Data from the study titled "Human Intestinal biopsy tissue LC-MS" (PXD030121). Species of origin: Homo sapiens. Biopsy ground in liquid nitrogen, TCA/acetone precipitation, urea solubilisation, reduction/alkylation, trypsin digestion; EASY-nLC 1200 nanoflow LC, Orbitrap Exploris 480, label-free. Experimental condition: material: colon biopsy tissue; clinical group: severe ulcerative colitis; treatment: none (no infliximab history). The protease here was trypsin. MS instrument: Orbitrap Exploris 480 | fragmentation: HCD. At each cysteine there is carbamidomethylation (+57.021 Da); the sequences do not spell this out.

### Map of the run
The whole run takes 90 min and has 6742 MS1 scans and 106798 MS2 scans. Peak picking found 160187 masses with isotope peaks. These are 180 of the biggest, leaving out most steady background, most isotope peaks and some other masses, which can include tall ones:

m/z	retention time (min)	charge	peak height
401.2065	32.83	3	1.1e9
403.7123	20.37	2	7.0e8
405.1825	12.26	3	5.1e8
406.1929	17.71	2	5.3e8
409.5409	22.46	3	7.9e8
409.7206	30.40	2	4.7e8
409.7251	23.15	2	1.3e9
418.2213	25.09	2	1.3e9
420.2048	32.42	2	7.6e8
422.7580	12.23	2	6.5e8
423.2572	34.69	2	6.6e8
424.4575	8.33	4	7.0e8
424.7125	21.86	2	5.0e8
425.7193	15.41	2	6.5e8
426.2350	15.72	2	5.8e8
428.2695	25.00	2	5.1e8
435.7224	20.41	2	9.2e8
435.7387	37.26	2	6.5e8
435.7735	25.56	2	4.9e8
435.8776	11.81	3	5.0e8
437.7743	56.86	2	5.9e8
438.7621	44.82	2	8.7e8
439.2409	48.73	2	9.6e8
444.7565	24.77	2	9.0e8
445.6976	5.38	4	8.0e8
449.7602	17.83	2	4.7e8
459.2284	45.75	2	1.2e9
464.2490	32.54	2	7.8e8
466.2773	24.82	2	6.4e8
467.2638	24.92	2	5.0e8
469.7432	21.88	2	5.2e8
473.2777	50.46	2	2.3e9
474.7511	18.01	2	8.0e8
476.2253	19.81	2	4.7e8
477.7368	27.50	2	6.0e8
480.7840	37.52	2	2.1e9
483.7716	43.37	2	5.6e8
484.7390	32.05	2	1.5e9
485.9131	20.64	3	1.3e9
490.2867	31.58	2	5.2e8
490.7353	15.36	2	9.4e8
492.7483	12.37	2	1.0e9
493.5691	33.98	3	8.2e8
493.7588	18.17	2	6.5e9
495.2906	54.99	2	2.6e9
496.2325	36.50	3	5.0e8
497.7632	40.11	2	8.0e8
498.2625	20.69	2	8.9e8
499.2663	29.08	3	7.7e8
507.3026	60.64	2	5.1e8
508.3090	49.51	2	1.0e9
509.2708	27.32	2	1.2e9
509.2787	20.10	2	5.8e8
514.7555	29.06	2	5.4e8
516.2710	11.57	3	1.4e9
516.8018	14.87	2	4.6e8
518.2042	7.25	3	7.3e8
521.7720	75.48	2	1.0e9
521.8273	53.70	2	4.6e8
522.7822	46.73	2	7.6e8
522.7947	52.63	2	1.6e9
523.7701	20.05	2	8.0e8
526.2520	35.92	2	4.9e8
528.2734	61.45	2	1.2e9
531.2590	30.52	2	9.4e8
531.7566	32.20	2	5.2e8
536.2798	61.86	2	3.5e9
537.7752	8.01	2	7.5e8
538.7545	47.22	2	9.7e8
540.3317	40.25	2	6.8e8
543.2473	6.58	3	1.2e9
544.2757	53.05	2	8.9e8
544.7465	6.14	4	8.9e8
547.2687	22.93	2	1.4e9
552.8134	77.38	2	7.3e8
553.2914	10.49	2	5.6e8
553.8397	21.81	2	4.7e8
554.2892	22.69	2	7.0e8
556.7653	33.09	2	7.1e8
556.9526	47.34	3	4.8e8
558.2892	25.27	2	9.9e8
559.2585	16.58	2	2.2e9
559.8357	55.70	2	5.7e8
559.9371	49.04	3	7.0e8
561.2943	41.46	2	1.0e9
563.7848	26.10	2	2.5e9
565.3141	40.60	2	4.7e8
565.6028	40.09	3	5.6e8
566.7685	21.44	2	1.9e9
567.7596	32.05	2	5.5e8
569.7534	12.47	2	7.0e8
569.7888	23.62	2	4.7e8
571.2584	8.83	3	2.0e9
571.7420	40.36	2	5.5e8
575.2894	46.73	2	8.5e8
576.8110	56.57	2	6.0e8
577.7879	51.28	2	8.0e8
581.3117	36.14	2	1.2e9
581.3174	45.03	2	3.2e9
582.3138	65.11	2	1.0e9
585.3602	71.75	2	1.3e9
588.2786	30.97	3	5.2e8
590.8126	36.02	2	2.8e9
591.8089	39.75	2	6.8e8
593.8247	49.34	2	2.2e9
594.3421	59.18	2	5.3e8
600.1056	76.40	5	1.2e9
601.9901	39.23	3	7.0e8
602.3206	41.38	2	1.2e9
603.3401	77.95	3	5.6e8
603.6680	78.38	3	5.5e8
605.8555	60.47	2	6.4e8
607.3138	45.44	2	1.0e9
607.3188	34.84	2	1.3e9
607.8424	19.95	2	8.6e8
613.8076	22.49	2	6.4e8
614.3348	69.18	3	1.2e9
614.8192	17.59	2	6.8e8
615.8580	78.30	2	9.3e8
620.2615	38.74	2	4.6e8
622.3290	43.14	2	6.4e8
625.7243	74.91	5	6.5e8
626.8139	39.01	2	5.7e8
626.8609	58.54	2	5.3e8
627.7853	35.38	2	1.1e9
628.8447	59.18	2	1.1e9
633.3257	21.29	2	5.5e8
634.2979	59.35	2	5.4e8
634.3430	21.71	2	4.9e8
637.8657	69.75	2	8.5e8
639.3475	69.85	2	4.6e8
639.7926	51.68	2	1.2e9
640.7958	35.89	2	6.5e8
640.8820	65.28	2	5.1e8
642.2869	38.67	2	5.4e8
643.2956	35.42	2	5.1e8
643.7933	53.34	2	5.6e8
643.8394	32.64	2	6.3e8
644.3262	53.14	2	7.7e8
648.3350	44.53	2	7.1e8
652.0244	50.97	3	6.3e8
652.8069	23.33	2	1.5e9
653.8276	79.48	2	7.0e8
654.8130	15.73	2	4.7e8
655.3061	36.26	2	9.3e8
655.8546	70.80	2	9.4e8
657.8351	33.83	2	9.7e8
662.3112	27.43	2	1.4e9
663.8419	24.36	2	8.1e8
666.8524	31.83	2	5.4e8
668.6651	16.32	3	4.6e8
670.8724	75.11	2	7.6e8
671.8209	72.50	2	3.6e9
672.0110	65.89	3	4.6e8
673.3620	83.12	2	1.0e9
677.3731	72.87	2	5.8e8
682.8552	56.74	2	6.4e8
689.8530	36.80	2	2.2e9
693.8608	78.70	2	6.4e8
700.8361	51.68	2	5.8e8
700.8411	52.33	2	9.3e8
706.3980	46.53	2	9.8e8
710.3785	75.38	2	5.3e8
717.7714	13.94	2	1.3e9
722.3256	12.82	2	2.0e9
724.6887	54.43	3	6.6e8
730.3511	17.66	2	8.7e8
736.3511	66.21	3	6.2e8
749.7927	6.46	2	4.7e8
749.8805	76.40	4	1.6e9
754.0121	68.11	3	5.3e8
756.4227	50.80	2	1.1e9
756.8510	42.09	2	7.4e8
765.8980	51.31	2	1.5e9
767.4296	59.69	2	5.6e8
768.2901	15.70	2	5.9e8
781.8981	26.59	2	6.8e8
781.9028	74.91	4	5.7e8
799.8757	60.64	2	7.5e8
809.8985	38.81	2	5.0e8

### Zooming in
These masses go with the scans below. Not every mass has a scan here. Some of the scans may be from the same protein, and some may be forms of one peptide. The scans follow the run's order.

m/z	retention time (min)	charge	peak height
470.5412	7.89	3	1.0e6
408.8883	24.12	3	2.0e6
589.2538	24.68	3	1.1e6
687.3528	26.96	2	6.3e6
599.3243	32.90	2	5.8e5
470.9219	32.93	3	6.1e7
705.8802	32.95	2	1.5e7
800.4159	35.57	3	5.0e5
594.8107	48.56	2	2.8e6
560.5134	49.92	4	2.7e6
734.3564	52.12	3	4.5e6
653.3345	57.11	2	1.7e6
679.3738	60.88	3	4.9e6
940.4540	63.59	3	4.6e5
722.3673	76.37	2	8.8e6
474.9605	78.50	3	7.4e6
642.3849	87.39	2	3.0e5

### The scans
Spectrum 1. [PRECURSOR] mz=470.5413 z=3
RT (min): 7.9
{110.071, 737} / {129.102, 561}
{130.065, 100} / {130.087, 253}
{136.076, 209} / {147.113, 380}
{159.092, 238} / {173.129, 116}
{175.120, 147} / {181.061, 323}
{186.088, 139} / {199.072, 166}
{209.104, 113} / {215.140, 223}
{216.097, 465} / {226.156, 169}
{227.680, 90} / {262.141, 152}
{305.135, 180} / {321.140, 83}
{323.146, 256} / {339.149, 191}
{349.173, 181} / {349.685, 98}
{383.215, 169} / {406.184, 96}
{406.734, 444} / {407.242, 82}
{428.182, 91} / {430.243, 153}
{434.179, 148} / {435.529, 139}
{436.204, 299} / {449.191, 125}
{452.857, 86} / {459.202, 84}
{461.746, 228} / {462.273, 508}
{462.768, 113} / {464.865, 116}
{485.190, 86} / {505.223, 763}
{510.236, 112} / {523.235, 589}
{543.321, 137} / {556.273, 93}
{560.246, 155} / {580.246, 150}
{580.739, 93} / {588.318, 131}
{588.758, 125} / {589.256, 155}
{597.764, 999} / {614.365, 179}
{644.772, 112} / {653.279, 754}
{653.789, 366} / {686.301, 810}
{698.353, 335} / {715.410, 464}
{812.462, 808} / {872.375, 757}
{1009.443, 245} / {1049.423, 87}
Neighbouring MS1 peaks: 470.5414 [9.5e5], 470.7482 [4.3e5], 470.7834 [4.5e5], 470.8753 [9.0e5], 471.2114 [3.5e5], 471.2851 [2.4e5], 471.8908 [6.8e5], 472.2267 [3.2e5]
Ion assignments: 110.071 (immonium H), 129.102 (y1-H2O), 130.087 (y1-NH3), 136.076 (immonium Y), 147.113 (y1), 159.092 (immonium W), 186.088 (int(QG)), 199.072 (b2-NH3), 216.097 (b2), 262.141 (y2), 323.146 (int(GQH)), 349.173 (y3), 428.182 (y7-NH3^2+), 436.204 (y4), 464.865 (precursor-NH3^3+), 505.223 (y8^2+), 523.235 (y5), 560.246 (y9-H2O^2+), 588.758 (y10-H2O^2+), 589.256 (y10-NH3^2+), 597.764 (y10^2+), 653.279 (y11-NH3^2+), 686.301 (y6), 872.375 (y7), 1009.443 (y8)
Match: SQGQHWYSSSDK, probability 99%

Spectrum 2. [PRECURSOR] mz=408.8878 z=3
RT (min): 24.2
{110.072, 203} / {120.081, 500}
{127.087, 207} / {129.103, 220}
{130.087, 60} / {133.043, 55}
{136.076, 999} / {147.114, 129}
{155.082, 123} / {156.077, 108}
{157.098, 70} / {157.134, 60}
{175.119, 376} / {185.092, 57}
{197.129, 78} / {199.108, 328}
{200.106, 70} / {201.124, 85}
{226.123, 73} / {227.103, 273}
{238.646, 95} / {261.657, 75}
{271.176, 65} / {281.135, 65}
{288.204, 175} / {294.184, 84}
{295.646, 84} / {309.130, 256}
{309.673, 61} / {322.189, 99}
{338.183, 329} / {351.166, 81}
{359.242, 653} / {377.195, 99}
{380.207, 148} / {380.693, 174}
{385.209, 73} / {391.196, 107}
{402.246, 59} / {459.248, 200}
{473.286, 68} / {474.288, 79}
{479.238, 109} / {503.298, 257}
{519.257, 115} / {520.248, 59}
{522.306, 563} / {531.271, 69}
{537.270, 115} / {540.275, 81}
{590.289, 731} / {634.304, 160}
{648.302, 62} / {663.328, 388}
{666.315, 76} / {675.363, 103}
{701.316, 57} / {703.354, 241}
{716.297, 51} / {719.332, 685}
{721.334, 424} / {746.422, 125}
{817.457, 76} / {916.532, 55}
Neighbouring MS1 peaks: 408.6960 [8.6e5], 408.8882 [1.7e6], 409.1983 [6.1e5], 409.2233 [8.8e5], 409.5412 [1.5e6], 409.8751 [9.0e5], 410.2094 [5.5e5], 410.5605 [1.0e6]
Ion assignments: 110.072 (immonium H), 136.076 (immonium Y), 175.119 (y1), 261.657 (y4^2+), 271.176 (y2-NH3), 281.135 (a4), 288.204 (y2), 309.130 (b4), 359.242 (y3), 479.238 (b6), 522.306 (y4), 675.363 (a8), 703.354 (b8), 746.422 (y6), 817.457 (y7), 916.532 (y8)
Match: GGGHVAQ[-17.0265]IYAIR, probability 75%; else none of these, probability 25%

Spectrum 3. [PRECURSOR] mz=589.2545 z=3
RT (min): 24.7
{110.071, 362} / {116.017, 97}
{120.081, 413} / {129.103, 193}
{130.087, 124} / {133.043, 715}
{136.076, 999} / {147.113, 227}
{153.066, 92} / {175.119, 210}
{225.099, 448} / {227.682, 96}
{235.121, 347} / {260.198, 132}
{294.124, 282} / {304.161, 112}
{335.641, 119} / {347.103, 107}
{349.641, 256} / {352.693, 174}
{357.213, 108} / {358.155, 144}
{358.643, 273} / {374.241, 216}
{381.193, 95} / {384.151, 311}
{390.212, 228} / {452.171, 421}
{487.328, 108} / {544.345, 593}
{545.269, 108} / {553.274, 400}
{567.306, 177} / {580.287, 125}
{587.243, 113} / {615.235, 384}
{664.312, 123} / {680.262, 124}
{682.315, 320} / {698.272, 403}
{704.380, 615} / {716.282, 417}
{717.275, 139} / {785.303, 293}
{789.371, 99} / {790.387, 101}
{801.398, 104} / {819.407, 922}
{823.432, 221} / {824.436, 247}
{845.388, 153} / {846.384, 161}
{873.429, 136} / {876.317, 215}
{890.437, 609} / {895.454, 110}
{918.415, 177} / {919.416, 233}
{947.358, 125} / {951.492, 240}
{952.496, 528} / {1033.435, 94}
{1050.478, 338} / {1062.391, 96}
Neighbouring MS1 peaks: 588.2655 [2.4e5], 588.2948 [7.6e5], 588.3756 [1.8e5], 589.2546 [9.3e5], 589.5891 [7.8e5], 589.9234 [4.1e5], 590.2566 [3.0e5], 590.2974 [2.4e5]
Ion assignments: 110.071 (immonium H), 129.103 (y1-H2O), 130.087 (y1-NH3), 133.043 (immonium C(cam)), 136.076 (immonium Y), 147.113 (y1), 235.121 (b2), 260.198 (y2), 347.103 (int(CAD)), 349.641 (b6-H2O^2+), 352.693 (y6^2+), 357.213 (y3-NH3), 358.643 (b6^2+), 374.241 (y3), 452.171 (b4), 487.328 (y4), 544.345 (y5), 587.243 (a5), 615.235 (b5), 698.272 (b6-H2O), 704.380 (y6), 716.282 (b6), 801.398 (y7-H2O), 819.407 (y7), 873.429 (y8-NH3), 876.317 (b7), 890.437 (y8), 947.358 (b8), 1033.435 (y9-NH3), 1050.478 (y9), 1062.391 (b9)
Match: HPGCYTCADCGLNLK, probability 99%
Likely interfering peptide: FAQHGTFEYEYSQR, 3+, precursor 588.27. Ions: 175.119 (y1), 390.212 (y3), 553.274 (y4), 682.315 (y5), 789.371 (b7), 845.388 (y6), 918.415 (b8)

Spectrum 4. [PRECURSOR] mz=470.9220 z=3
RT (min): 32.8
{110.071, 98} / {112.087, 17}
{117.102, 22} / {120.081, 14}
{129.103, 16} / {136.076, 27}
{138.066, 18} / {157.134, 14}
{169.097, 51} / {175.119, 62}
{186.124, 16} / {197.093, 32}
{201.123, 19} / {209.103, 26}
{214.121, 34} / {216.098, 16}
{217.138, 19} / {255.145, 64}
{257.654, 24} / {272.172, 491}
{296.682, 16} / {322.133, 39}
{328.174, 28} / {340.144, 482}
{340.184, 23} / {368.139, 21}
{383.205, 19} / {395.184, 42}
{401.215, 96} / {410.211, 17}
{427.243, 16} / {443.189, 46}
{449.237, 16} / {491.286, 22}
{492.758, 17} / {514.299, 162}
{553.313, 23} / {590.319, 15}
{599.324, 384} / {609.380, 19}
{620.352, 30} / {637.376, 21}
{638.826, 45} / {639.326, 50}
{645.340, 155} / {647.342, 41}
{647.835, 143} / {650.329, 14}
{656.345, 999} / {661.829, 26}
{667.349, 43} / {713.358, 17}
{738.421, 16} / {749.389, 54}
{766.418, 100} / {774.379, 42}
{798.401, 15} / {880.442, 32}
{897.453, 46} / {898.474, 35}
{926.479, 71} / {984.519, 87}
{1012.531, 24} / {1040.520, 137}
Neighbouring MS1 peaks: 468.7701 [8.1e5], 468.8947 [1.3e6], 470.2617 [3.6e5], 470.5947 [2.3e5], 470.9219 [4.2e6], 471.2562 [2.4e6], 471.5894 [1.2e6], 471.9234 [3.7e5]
Ion assignments: 112.087 (immonium R-NH3), 175.119 (y1), 186.124 (a2), 197.093 (b2-NH3), 214.121 (b2), 255.145 (y2-NH3), 257.654 (y4^2+), 272.172 (y2), 328.174 (int(NGR)), 340.184 (int(PLE)), 383.205 (y3-H2O), 401.215 (y3), 410.211 (b4-NH3), 427.243 (b4), 449.237 (b8^2+), 492.758 (y8^2+), 514.299 (y4), 590.319 (y10-H2O^2+), 599.324 (y10^2+), 609.380 (a6), 620.352 (b6-NH3), 637.376 (b6), 645.340 (y5), 647.342 (y11-H2O^2+), 647.835 (y11-NH3^2+), 656.345 (y11^2+), 713.358 (int(PLEMIE)), 738.421 (a7), 749.389 (b7-NH3), 766.418 (b7), 774.379 (y6), 880.442 (b8-NH3), 897.453 (b8), 984.519 (y8)
Match: VNGRPLEMIEPR, probability 99%

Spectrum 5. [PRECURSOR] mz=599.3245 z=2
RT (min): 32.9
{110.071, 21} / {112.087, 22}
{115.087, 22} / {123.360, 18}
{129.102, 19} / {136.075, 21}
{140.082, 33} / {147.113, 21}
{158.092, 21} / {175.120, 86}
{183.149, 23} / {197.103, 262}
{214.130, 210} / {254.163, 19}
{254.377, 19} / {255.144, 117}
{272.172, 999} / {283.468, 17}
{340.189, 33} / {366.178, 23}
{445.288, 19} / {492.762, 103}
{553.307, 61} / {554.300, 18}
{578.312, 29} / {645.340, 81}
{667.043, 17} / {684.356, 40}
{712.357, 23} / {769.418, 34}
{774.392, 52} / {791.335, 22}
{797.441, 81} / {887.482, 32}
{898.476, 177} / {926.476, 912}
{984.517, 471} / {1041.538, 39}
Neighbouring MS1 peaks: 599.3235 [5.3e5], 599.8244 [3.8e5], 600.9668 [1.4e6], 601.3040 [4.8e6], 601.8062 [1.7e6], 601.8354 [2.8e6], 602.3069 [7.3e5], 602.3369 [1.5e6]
Compared with scan 4, this peptide measures about 213.11 Da lighter. Shared peaks include scan 4's y1, y2, y5, y6, y8 and y8^2+. Moved by the same mass: that scan's b4 to 214.130 (b2 here), b7 to 553.307 (b5 here), b8 to 684.356 (b6 here).
Ion assignments: 112.087 (immonium R-NH3), 158.092 (y1-NH3), 175.120 (y1), 197.103 (b2-NH3), 214.130 (b2), 254.163 (y2-H2O), 255.144 (y2-NH3), 272.172 (y2), 340.189 (int(PLE)), 492.762 (y8^2+), 553.307 (b5), 645.340 (y5), 684.356 (b6), 774.392 (y6), 797.441 (b7), 887.482 (y7), 926.476 (b8), 984.517 (y8)
Match: GRPLEMIEPR, probability 99%

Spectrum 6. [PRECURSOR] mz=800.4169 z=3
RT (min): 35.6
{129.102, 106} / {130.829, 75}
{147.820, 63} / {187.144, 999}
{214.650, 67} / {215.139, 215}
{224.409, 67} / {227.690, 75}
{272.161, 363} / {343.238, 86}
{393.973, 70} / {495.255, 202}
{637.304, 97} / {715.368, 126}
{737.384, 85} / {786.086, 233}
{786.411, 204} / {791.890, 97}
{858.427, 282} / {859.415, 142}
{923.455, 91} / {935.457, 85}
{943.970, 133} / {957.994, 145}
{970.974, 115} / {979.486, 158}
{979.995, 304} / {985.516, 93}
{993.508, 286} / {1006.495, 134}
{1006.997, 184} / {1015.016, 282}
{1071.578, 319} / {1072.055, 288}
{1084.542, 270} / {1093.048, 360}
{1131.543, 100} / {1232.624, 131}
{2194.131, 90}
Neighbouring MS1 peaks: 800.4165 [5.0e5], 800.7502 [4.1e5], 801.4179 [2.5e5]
Ion assignments: 129.102 (y1-H2O), 187.144 (a2), 215.139 (b2), 272.161 (b3), 495.255 (y4), 737.384 (y13^2+), 858.427 (y15^2+), 923.455 (y8), 935.457 (y16-NH3^2+), 943.970 (y16^2+), 970.974 (y17-NH3^2+), 979.486 (y17^2+), 979.995 (y17^2+ isotope), 1006.495 (y18-NH3^2+), 1006.997 (y18-NH3^2+ isotope), 1015.016 (y18^2+), 1084.542 (y20-NH3^2+), 1093.048 (y20^2+), 1131.543 (y10), 1232.624 (y11)
Match: TIGVAAK[+43.0058]NQQITHANNTVSNFK, probability 90%

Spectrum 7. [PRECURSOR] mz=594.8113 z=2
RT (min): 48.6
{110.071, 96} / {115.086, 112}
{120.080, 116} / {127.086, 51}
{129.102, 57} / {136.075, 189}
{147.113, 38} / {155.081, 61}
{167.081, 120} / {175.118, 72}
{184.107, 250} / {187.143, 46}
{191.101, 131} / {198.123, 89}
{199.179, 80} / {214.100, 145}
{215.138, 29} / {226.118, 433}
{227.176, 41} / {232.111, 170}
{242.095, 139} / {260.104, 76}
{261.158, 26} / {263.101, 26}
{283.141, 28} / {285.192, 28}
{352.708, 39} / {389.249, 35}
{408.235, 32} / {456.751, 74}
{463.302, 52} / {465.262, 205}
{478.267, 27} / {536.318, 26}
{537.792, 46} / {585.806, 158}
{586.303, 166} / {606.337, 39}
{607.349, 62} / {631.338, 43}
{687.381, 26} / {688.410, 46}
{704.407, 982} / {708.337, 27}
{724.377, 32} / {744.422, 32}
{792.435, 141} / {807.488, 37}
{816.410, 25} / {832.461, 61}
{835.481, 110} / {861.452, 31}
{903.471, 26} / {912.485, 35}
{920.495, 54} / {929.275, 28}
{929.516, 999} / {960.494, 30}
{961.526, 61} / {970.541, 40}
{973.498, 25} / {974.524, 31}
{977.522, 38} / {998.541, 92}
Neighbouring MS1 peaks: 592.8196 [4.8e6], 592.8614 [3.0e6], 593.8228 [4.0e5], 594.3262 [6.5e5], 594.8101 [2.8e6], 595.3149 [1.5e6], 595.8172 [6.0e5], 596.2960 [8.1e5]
Ion assignments: 120.080 (immonium F), 175.118 (y1), 187.143 (int(TL-CO)), 198.123 (int(PQ-CO)), 215.138 (int(TL)), 226.118 (int(PQ)), 232.111 (a2), 242.095 (b2-H2O), 260.104 (b2), 352.708 (y6^2+), 389.249 (y3), 456.751 (y8-NH3^2+), 465.262 (y8^2+), 536.318 (y4), 585.806 (precursor-H2O^2+), 586.303 (precursor-NH3^2+), 607.349 (y5), 687.381 (y6-NH3), 704.407 (y6), 832.461 (y7), 912.485 (y8-NH3), 929.516 (y8)
Match: QMPQPAFTLR, probability 99%

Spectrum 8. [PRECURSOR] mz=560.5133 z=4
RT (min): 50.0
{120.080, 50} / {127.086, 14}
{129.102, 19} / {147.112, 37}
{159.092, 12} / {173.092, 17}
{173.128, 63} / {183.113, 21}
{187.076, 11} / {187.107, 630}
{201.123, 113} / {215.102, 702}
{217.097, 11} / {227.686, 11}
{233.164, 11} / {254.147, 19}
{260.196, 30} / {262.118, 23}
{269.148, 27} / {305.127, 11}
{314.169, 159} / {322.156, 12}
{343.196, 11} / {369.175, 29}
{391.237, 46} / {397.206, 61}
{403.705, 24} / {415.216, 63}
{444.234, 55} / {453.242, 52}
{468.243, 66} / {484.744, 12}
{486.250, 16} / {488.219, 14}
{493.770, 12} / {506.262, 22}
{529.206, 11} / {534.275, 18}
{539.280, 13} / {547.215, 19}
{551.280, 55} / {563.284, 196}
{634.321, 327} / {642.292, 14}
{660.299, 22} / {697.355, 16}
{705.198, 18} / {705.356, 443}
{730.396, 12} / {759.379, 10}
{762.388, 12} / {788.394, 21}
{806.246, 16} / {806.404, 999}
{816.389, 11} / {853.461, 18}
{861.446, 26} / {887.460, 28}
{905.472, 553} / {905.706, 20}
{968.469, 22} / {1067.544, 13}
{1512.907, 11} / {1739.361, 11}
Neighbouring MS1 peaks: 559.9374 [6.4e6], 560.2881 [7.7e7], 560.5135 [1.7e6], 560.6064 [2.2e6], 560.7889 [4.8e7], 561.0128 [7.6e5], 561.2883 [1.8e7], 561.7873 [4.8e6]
Ion assignments: 129.102 (y1-H2O), 147.112 (y1), 159.092 (immonium W), 187.107 (b2), 403.705 (y7^2+), 453.242 (y8^2+), 642.292 (b6-H2O), 660.299 (b6), 806.404 (y7), 905.472 (y8)
Match: SVNEVMEWMNNVM[+15.9949]NAQAKK, probability 90%
Likely interfering peptide: DVVTAAGDMLK, 2+, precursor 560.29. Ions: 215.102 (b2), 260.196 (y2), 314.169 (b3), 415.216 (b4), 486.250 (b5), 506.262 (y4), 563.284 (y5), 634.321 (y6), 705.356 (y7)

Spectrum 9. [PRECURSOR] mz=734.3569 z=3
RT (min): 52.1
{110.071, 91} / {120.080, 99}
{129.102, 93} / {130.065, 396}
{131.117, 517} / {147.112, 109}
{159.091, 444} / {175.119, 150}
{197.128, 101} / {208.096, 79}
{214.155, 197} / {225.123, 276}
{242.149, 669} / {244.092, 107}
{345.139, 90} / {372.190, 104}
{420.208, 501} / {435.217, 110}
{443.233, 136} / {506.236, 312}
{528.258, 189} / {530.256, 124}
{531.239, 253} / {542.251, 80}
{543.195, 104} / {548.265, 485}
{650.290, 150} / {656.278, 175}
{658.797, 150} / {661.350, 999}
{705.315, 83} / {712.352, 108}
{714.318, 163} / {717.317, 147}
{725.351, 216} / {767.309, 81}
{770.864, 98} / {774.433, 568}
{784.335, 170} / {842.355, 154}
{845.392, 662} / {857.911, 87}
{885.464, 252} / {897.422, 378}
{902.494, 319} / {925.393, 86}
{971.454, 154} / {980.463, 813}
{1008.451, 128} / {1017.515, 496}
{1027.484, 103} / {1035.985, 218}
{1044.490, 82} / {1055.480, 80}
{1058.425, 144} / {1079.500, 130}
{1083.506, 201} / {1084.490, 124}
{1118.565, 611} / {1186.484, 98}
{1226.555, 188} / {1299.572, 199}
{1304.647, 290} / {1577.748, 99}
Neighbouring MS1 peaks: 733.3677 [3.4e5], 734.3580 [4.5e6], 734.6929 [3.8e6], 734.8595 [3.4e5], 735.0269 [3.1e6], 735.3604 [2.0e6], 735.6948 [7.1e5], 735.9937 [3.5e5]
Ion assignments: 110.071 (immonium H), 129.102 (y1-H2O), 147.112 (y1), 159.091 (immonium W), 214.155 (a2), 225.123 (b2-NH3), 242.149 (b2), 244.092 (int(DQ)), 345.139 (int(TDQ)), 420.208 (y4), 443.233 (y8-NH3^2+), 530.256 (y5-H2O), 531.239 (y5-NH3), 542.251 (b9^2+), 548.265 (y5), 650.290 (b11^2+), 661.350 (y6), 705.315 (b12-H2O^2+), 714.318 (b12^2+), 767.309 (b7-NH3), 770.864 (b13^2+), 774.433 (y7), 784.335 (b7), 857.911 (y14^2+), 885.464 (y8-NH3), 897.422 (b8), 902.494 (y8), 971.454 (y17-H2O^2+), 980.463 (y17^2+), 1017.515 (y9), 1035.985 (y18-NH3^2+), 1044.490 (y18^2+), 1083.506 (b9), 1118.565 (y10), 1299.572 (b11), 1304.647 (y11), 1577.748 (y13)
Match: LQSGTHCLWTDQLLQGSEK, probability 99%

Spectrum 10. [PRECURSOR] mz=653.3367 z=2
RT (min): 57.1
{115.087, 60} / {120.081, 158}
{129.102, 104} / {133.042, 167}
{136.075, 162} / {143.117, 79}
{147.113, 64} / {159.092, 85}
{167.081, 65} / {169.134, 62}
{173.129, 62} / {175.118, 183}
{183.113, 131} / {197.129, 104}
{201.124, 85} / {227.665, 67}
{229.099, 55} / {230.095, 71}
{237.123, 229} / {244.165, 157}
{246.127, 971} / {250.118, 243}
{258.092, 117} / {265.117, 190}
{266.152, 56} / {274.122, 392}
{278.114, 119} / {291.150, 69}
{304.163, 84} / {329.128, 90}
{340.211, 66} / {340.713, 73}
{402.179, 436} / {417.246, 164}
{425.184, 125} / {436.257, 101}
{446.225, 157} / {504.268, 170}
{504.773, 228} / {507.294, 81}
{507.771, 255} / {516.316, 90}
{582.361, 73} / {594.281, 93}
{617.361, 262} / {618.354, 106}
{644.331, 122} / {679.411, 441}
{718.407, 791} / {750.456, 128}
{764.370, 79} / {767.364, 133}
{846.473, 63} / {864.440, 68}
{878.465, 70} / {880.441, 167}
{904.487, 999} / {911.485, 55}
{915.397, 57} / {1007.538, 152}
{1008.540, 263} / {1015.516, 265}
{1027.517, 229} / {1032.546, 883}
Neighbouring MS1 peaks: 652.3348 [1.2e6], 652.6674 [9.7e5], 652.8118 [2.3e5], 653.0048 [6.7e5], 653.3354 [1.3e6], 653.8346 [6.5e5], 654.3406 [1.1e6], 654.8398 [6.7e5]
Ion assignments: 133.042 (a1), 159.092 (immonium W), 173.129 (int(TV-CO)), 175.118 (y1), 183.113 (int(TV-H2O)), 201.124 (int(TV)), 246.127 (a2), 274.122 (b2), 304.163 (y2), 402.179 (b3), 417.246 (y3), 507.771 (y8-H2O^2+), 516.316 (y4), 617.361 (y5), 644.331 (precursor-H2O^2+), 718.407 (y6), 904.487 (y7), 1015.516 (y8-NH3), 1032.546 (y8)
Match: CLQWTTVIER, probability 99%

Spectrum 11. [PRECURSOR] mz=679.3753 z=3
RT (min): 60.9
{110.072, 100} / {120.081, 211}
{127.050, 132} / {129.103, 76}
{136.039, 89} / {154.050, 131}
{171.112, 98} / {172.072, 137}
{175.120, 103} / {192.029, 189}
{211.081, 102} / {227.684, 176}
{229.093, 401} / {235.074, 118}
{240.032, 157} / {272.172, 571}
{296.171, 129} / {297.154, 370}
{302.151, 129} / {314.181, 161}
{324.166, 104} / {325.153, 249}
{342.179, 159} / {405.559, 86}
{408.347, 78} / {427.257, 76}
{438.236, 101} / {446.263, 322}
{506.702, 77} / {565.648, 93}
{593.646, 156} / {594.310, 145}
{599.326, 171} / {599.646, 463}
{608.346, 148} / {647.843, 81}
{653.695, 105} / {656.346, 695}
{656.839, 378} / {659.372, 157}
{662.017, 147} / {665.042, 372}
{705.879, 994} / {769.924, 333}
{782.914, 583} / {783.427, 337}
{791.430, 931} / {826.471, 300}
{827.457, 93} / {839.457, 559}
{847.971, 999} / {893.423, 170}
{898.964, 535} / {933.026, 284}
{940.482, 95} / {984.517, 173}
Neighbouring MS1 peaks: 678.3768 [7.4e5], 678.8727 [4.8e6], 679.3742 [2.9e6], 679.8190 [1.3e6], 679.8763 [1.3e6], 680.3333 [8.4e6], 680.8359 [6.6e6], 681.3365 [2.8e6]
Compared with scan 4, this peptide measures about 625.36 Da heavier. The peaks in common include that scan's y1, y2, y8, y10^2+ and y11^2+.
Ion assignments: 171.112 (int(GL)), 172.072 (b2), 175.120 (y1), 211.081 (b3-H2O), 229.093 (b3), 272.172 (y2), 314.181 (a4), 324.166 (b4-H2O), 325.153 (b4-NH3), 342.179 (b4), 438.236 (b5-NH3), 599.326 (y10^2+), 608.346 (b6-H2O), 656.346 (y11^2+), 705.879 (y12^2+), 782.914 (y13-NH3^2+), 791.430 (y13^2+), 847.971 (y14^2+), 933.026 (y16^2+), 984.517 (y8)
Match: GNGLIK[+43.0058]VNGRPLEMIEPR, probability 90%

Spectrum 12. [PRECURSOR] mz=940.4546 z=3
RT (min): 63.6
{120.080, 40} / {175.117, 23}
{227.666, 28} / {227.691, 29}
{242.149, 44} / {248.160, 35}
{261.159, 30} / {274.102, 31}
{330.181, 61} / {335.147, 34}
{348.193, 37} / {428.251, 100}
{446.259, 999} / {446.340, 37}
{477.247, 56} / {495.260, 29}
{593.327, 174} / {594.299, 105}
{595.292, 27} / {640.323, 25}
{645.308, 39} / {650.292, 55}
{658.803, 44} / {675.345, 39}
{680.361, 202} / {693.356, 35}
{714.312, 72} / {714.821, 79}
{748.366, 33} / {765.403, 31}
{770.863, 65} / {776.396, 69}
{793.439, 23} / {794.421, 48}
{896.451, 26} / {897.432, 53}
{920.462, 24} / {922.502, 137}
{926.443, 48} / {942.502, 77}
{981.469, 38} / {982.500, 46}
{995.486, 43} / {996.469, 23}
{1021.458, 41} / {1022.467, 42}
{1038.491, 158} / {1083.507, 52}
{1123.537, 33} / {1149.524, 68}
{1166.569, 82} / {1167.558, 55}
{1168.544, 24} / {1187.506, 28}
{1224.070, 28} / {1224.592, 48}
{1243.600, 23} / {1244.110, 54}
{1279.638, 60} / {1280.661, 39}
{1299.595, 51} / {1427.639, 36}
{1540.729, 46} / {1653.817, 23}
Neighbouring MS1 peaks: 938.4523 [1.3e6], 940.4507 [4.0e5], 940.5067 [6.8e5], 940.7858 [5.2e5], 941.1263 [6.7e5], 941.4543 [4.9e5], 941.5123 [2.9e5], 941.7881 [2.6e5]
Compared with scan 9, this peptide measures about 618.29 Da heavier. Shared peaks include scan 9's b2, b8, b9, b11, b11^2+, b12^2+ and b13^2+. Moved by the same mass: scan 9's y1 to 765.403 (y6 here), y4 to 1038.491 (y9 here), y5 to 1166.569 (y10 here), y6 to 1279.638 (y11 here).
Ion assignments: 120.080 (immonium F), 175.117 (y1), 242.149 (b2), 274.102 (int(GSE)), 594.299 (y5), 640.323 (y11^2+), 650.292 (b11^2+), 714.312 (b12^2+), 748.366 (y6-NH3), 765.403 (y6), 770.863 (b13^2+), 897.432 (b8), 981.469 (y8), 1021.458 (y9-NH3), 1022.467 (y9-NH3 isotope), 1038.491 (y9), 1083.507 (b9), 1149.524 (y10-NH3), 1166.569 (y10), 1279.638 (y11), 1299.595 (b11), 1427.639 (b12), 1540.729 (b13), 1653.817 (b14)
Match: LQSGTHCLWTDQLLQGSEK[+43.0058]GFQSR, probability 90%

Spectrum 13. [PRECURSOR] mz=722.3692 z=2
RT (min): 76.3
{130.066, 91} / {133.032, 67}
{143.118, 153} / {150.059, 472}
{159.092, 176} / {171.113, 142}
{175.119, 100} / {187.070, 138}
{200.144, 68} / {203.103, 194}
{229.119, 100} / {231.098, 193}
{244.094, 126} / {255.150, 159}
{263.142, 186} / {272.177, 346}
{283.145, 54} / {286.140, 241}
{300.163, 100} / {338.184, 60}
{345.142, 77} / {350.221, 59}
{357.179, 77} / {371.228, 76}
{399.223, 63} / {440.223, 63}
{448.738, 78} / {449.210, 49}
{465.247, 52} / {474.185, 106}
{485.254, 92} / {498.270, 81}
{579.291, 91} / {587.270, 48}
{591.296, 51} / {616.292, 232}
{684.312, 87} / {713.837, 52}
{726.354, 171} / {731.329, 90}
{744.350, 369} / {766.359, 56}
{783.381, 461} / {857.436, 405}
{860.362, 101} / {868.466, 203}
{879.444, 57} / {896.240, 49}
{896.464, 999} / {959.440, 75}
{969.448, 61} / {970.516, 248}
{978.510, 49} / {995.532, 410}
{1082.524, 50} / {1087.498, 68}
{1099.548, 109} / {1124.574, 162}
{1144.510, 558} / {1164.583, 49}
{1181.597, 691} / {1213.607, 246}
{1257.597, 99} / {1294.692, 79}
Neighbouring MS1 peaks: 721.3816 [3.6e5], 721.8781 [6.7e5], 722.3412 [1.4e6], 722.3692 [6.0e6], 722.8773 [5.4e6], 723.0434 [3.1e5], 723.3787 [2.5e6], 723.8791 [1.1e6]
Ion assignments: none made
Match: unidentified

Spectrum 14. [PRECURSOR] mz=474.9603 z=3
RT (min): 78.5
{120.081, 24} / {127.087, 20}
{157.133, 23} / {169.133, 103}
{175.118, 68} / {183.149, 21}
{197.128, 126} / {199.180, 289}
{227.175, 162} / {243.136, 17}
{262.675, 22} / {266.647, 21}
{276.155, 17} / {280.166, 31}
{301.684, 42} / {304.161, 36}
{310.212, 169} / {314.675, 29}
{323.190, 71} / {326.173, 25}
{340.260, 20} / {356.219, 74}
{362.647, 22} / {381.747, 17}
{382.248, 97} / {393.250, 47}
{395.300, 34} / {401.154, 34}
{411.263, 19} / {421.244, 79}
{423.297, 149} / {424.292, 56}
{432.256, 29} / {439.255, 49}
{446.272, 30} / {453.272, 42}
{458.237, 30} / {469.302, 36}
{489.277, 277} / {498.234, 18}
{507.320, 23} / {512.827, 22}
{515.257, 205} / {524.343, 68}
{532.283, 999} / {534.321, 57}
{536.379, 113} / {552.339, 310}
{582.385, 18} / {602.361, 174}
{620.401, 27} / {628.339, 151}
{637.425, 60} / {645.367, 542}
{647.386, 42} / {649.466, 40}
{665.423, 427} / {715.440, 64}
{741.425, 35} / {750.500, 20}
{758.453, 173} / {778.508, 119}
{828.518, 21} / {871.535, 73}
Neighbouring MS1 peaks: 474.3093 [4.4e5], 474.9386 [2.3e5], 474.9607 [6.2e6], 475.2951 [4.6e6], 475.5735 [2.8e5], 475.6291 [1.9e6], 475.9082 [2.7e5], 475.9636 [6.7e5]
Ion assignments: 169.133 (int(PV-CO)), 175.118 (y1), 197.128 (int(PV)), 199.180 (a2), 227.175 (b2), 243.136 (int(LE)), 266.647 (y4^2+), 304.161 (y2), 310.212 (int(PVL)), 314.675 (y5-NH3^2+), 323.190 (y5^2+), 326.173 (int(EPV)), 340.260 (int(LLL)), 356.219 (b3), 423.297 (int(PVLL)), 439.255 (int(LEPV)), 453.272 (b4), 458.237 (y3-NH3), 515.257 (y4-NH3), 524.343 (a5), 532.283 (y4), 536.379 (int(PVLLL)), 552.339 (b5), 628.339 (y5-NH3), 637.425 (a6), 645.367 (y5), 665.423 (b6), 741.425 (y6-NH3), 758.453 (y6), 778.508 (b7), 871.535 (y7)
Match: LLEPVLLLGK[+43.0058]ER, probability 90%

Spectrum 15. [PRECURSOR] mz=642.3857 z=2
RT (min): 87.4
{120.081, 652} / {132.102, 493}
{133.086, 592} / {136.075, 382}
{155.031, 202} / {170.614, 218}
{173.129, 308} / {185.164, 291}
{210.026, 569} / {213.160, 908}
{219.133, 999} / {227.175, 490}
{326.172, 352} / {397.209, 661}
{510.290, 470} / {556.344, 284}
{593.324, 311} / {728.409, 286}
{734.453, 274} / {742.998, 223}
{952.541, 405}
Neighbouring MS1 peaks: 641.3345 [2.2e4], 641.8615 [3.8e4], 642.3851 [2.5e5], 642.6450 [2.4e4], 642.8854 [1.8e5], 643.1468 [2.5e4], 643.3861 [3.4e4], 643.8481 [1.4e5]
Ion assignments: 120.081 (immonium F), 132.102 (y1), 185.164 (a2), 213.160 (b2), 219.133 (y2), 326.172 (int(PLD)), 510.290 (int(PLDAL)), 556.344 (b5), 593.324 (int(PVPLDA)), 728.409 (y7), 952.541 (b9)
Match: LVFPVPLDALSL, probability 90%

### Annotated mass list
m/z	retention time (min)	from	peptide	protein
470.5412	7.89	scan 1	SQGQHWYSSSDK	CASP10 (or a close relative)
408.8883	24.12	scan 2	GGGHVAQ[-17.0265]IYAIR (uncertain)	RPS16, if the peptide is right
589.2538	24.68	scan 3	HPGCYTCADCGLNLK	PDLIM2
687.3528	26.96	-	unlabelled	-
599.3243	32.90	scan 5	GRPLEMIEPR	RPS16
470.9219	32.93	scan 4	VNGRPLEMIEPR	RPS16
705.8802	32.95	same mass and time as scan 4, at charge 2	VNGRPLEMIEPR	RPS16
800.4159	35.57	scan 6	TIGVAAK[+43.0058]NQQITHANNTVSNFK	HSPH1
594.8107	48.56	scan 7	QMPQPAFTLR	CASP10 (or a close relative)
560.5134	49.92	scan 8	SVNEVMEWMNNVM[+15.9949]NAQAKK	HSPH1
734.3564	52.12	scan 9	LQSGTHCLWTDQLLQGSEK	TIMP1
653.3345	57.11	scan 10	CLQWTTVIER	AKT2 (or a close relative)
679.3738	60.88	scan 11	GNGLIK[+43.0058]VNGRPLEMIEPR	RPS16
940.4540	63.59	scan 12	LQSGTHCLWTDQLLQGSEK[+43.0058]GFQSR	TIMP1
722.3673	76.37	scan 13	unlabelled	-
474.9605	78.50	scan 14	LLEPVLLLGK[+43.0058]ER	RPS16
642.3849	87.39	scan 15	LVFPVPLDALSL	CASP10 (or a close relative)

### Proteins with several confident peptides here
- Scans 1, 7 and 15: 3 peptides of Isoform B of Caspase-10 (CASP10, Q92851-2). These scans cover residues 3-14, 456-465 and 468-479 of its 479 residues. Each could also come from a close relative.
- Scans 4, 5, 11 and 14: 4 peptides of Small ribosomal subunit protein uS9 (RPS16, P62249). These scans cover residues 28-45 and 51-62 of its 146 residues. Scan 2 may belong here too.
- Scans 6 and 8: 2 peptides of Heat shock protein 105 kDa (HSPH1, Q92598). These scans cover residues 47-68 and 754-772 of its 858 residues.
- Scans 9 and 12: 2 peptides of Metalloproteinase inhibitor 1 (TIMP1, P01033). These scans cover residues 162-185 of its 207 residues.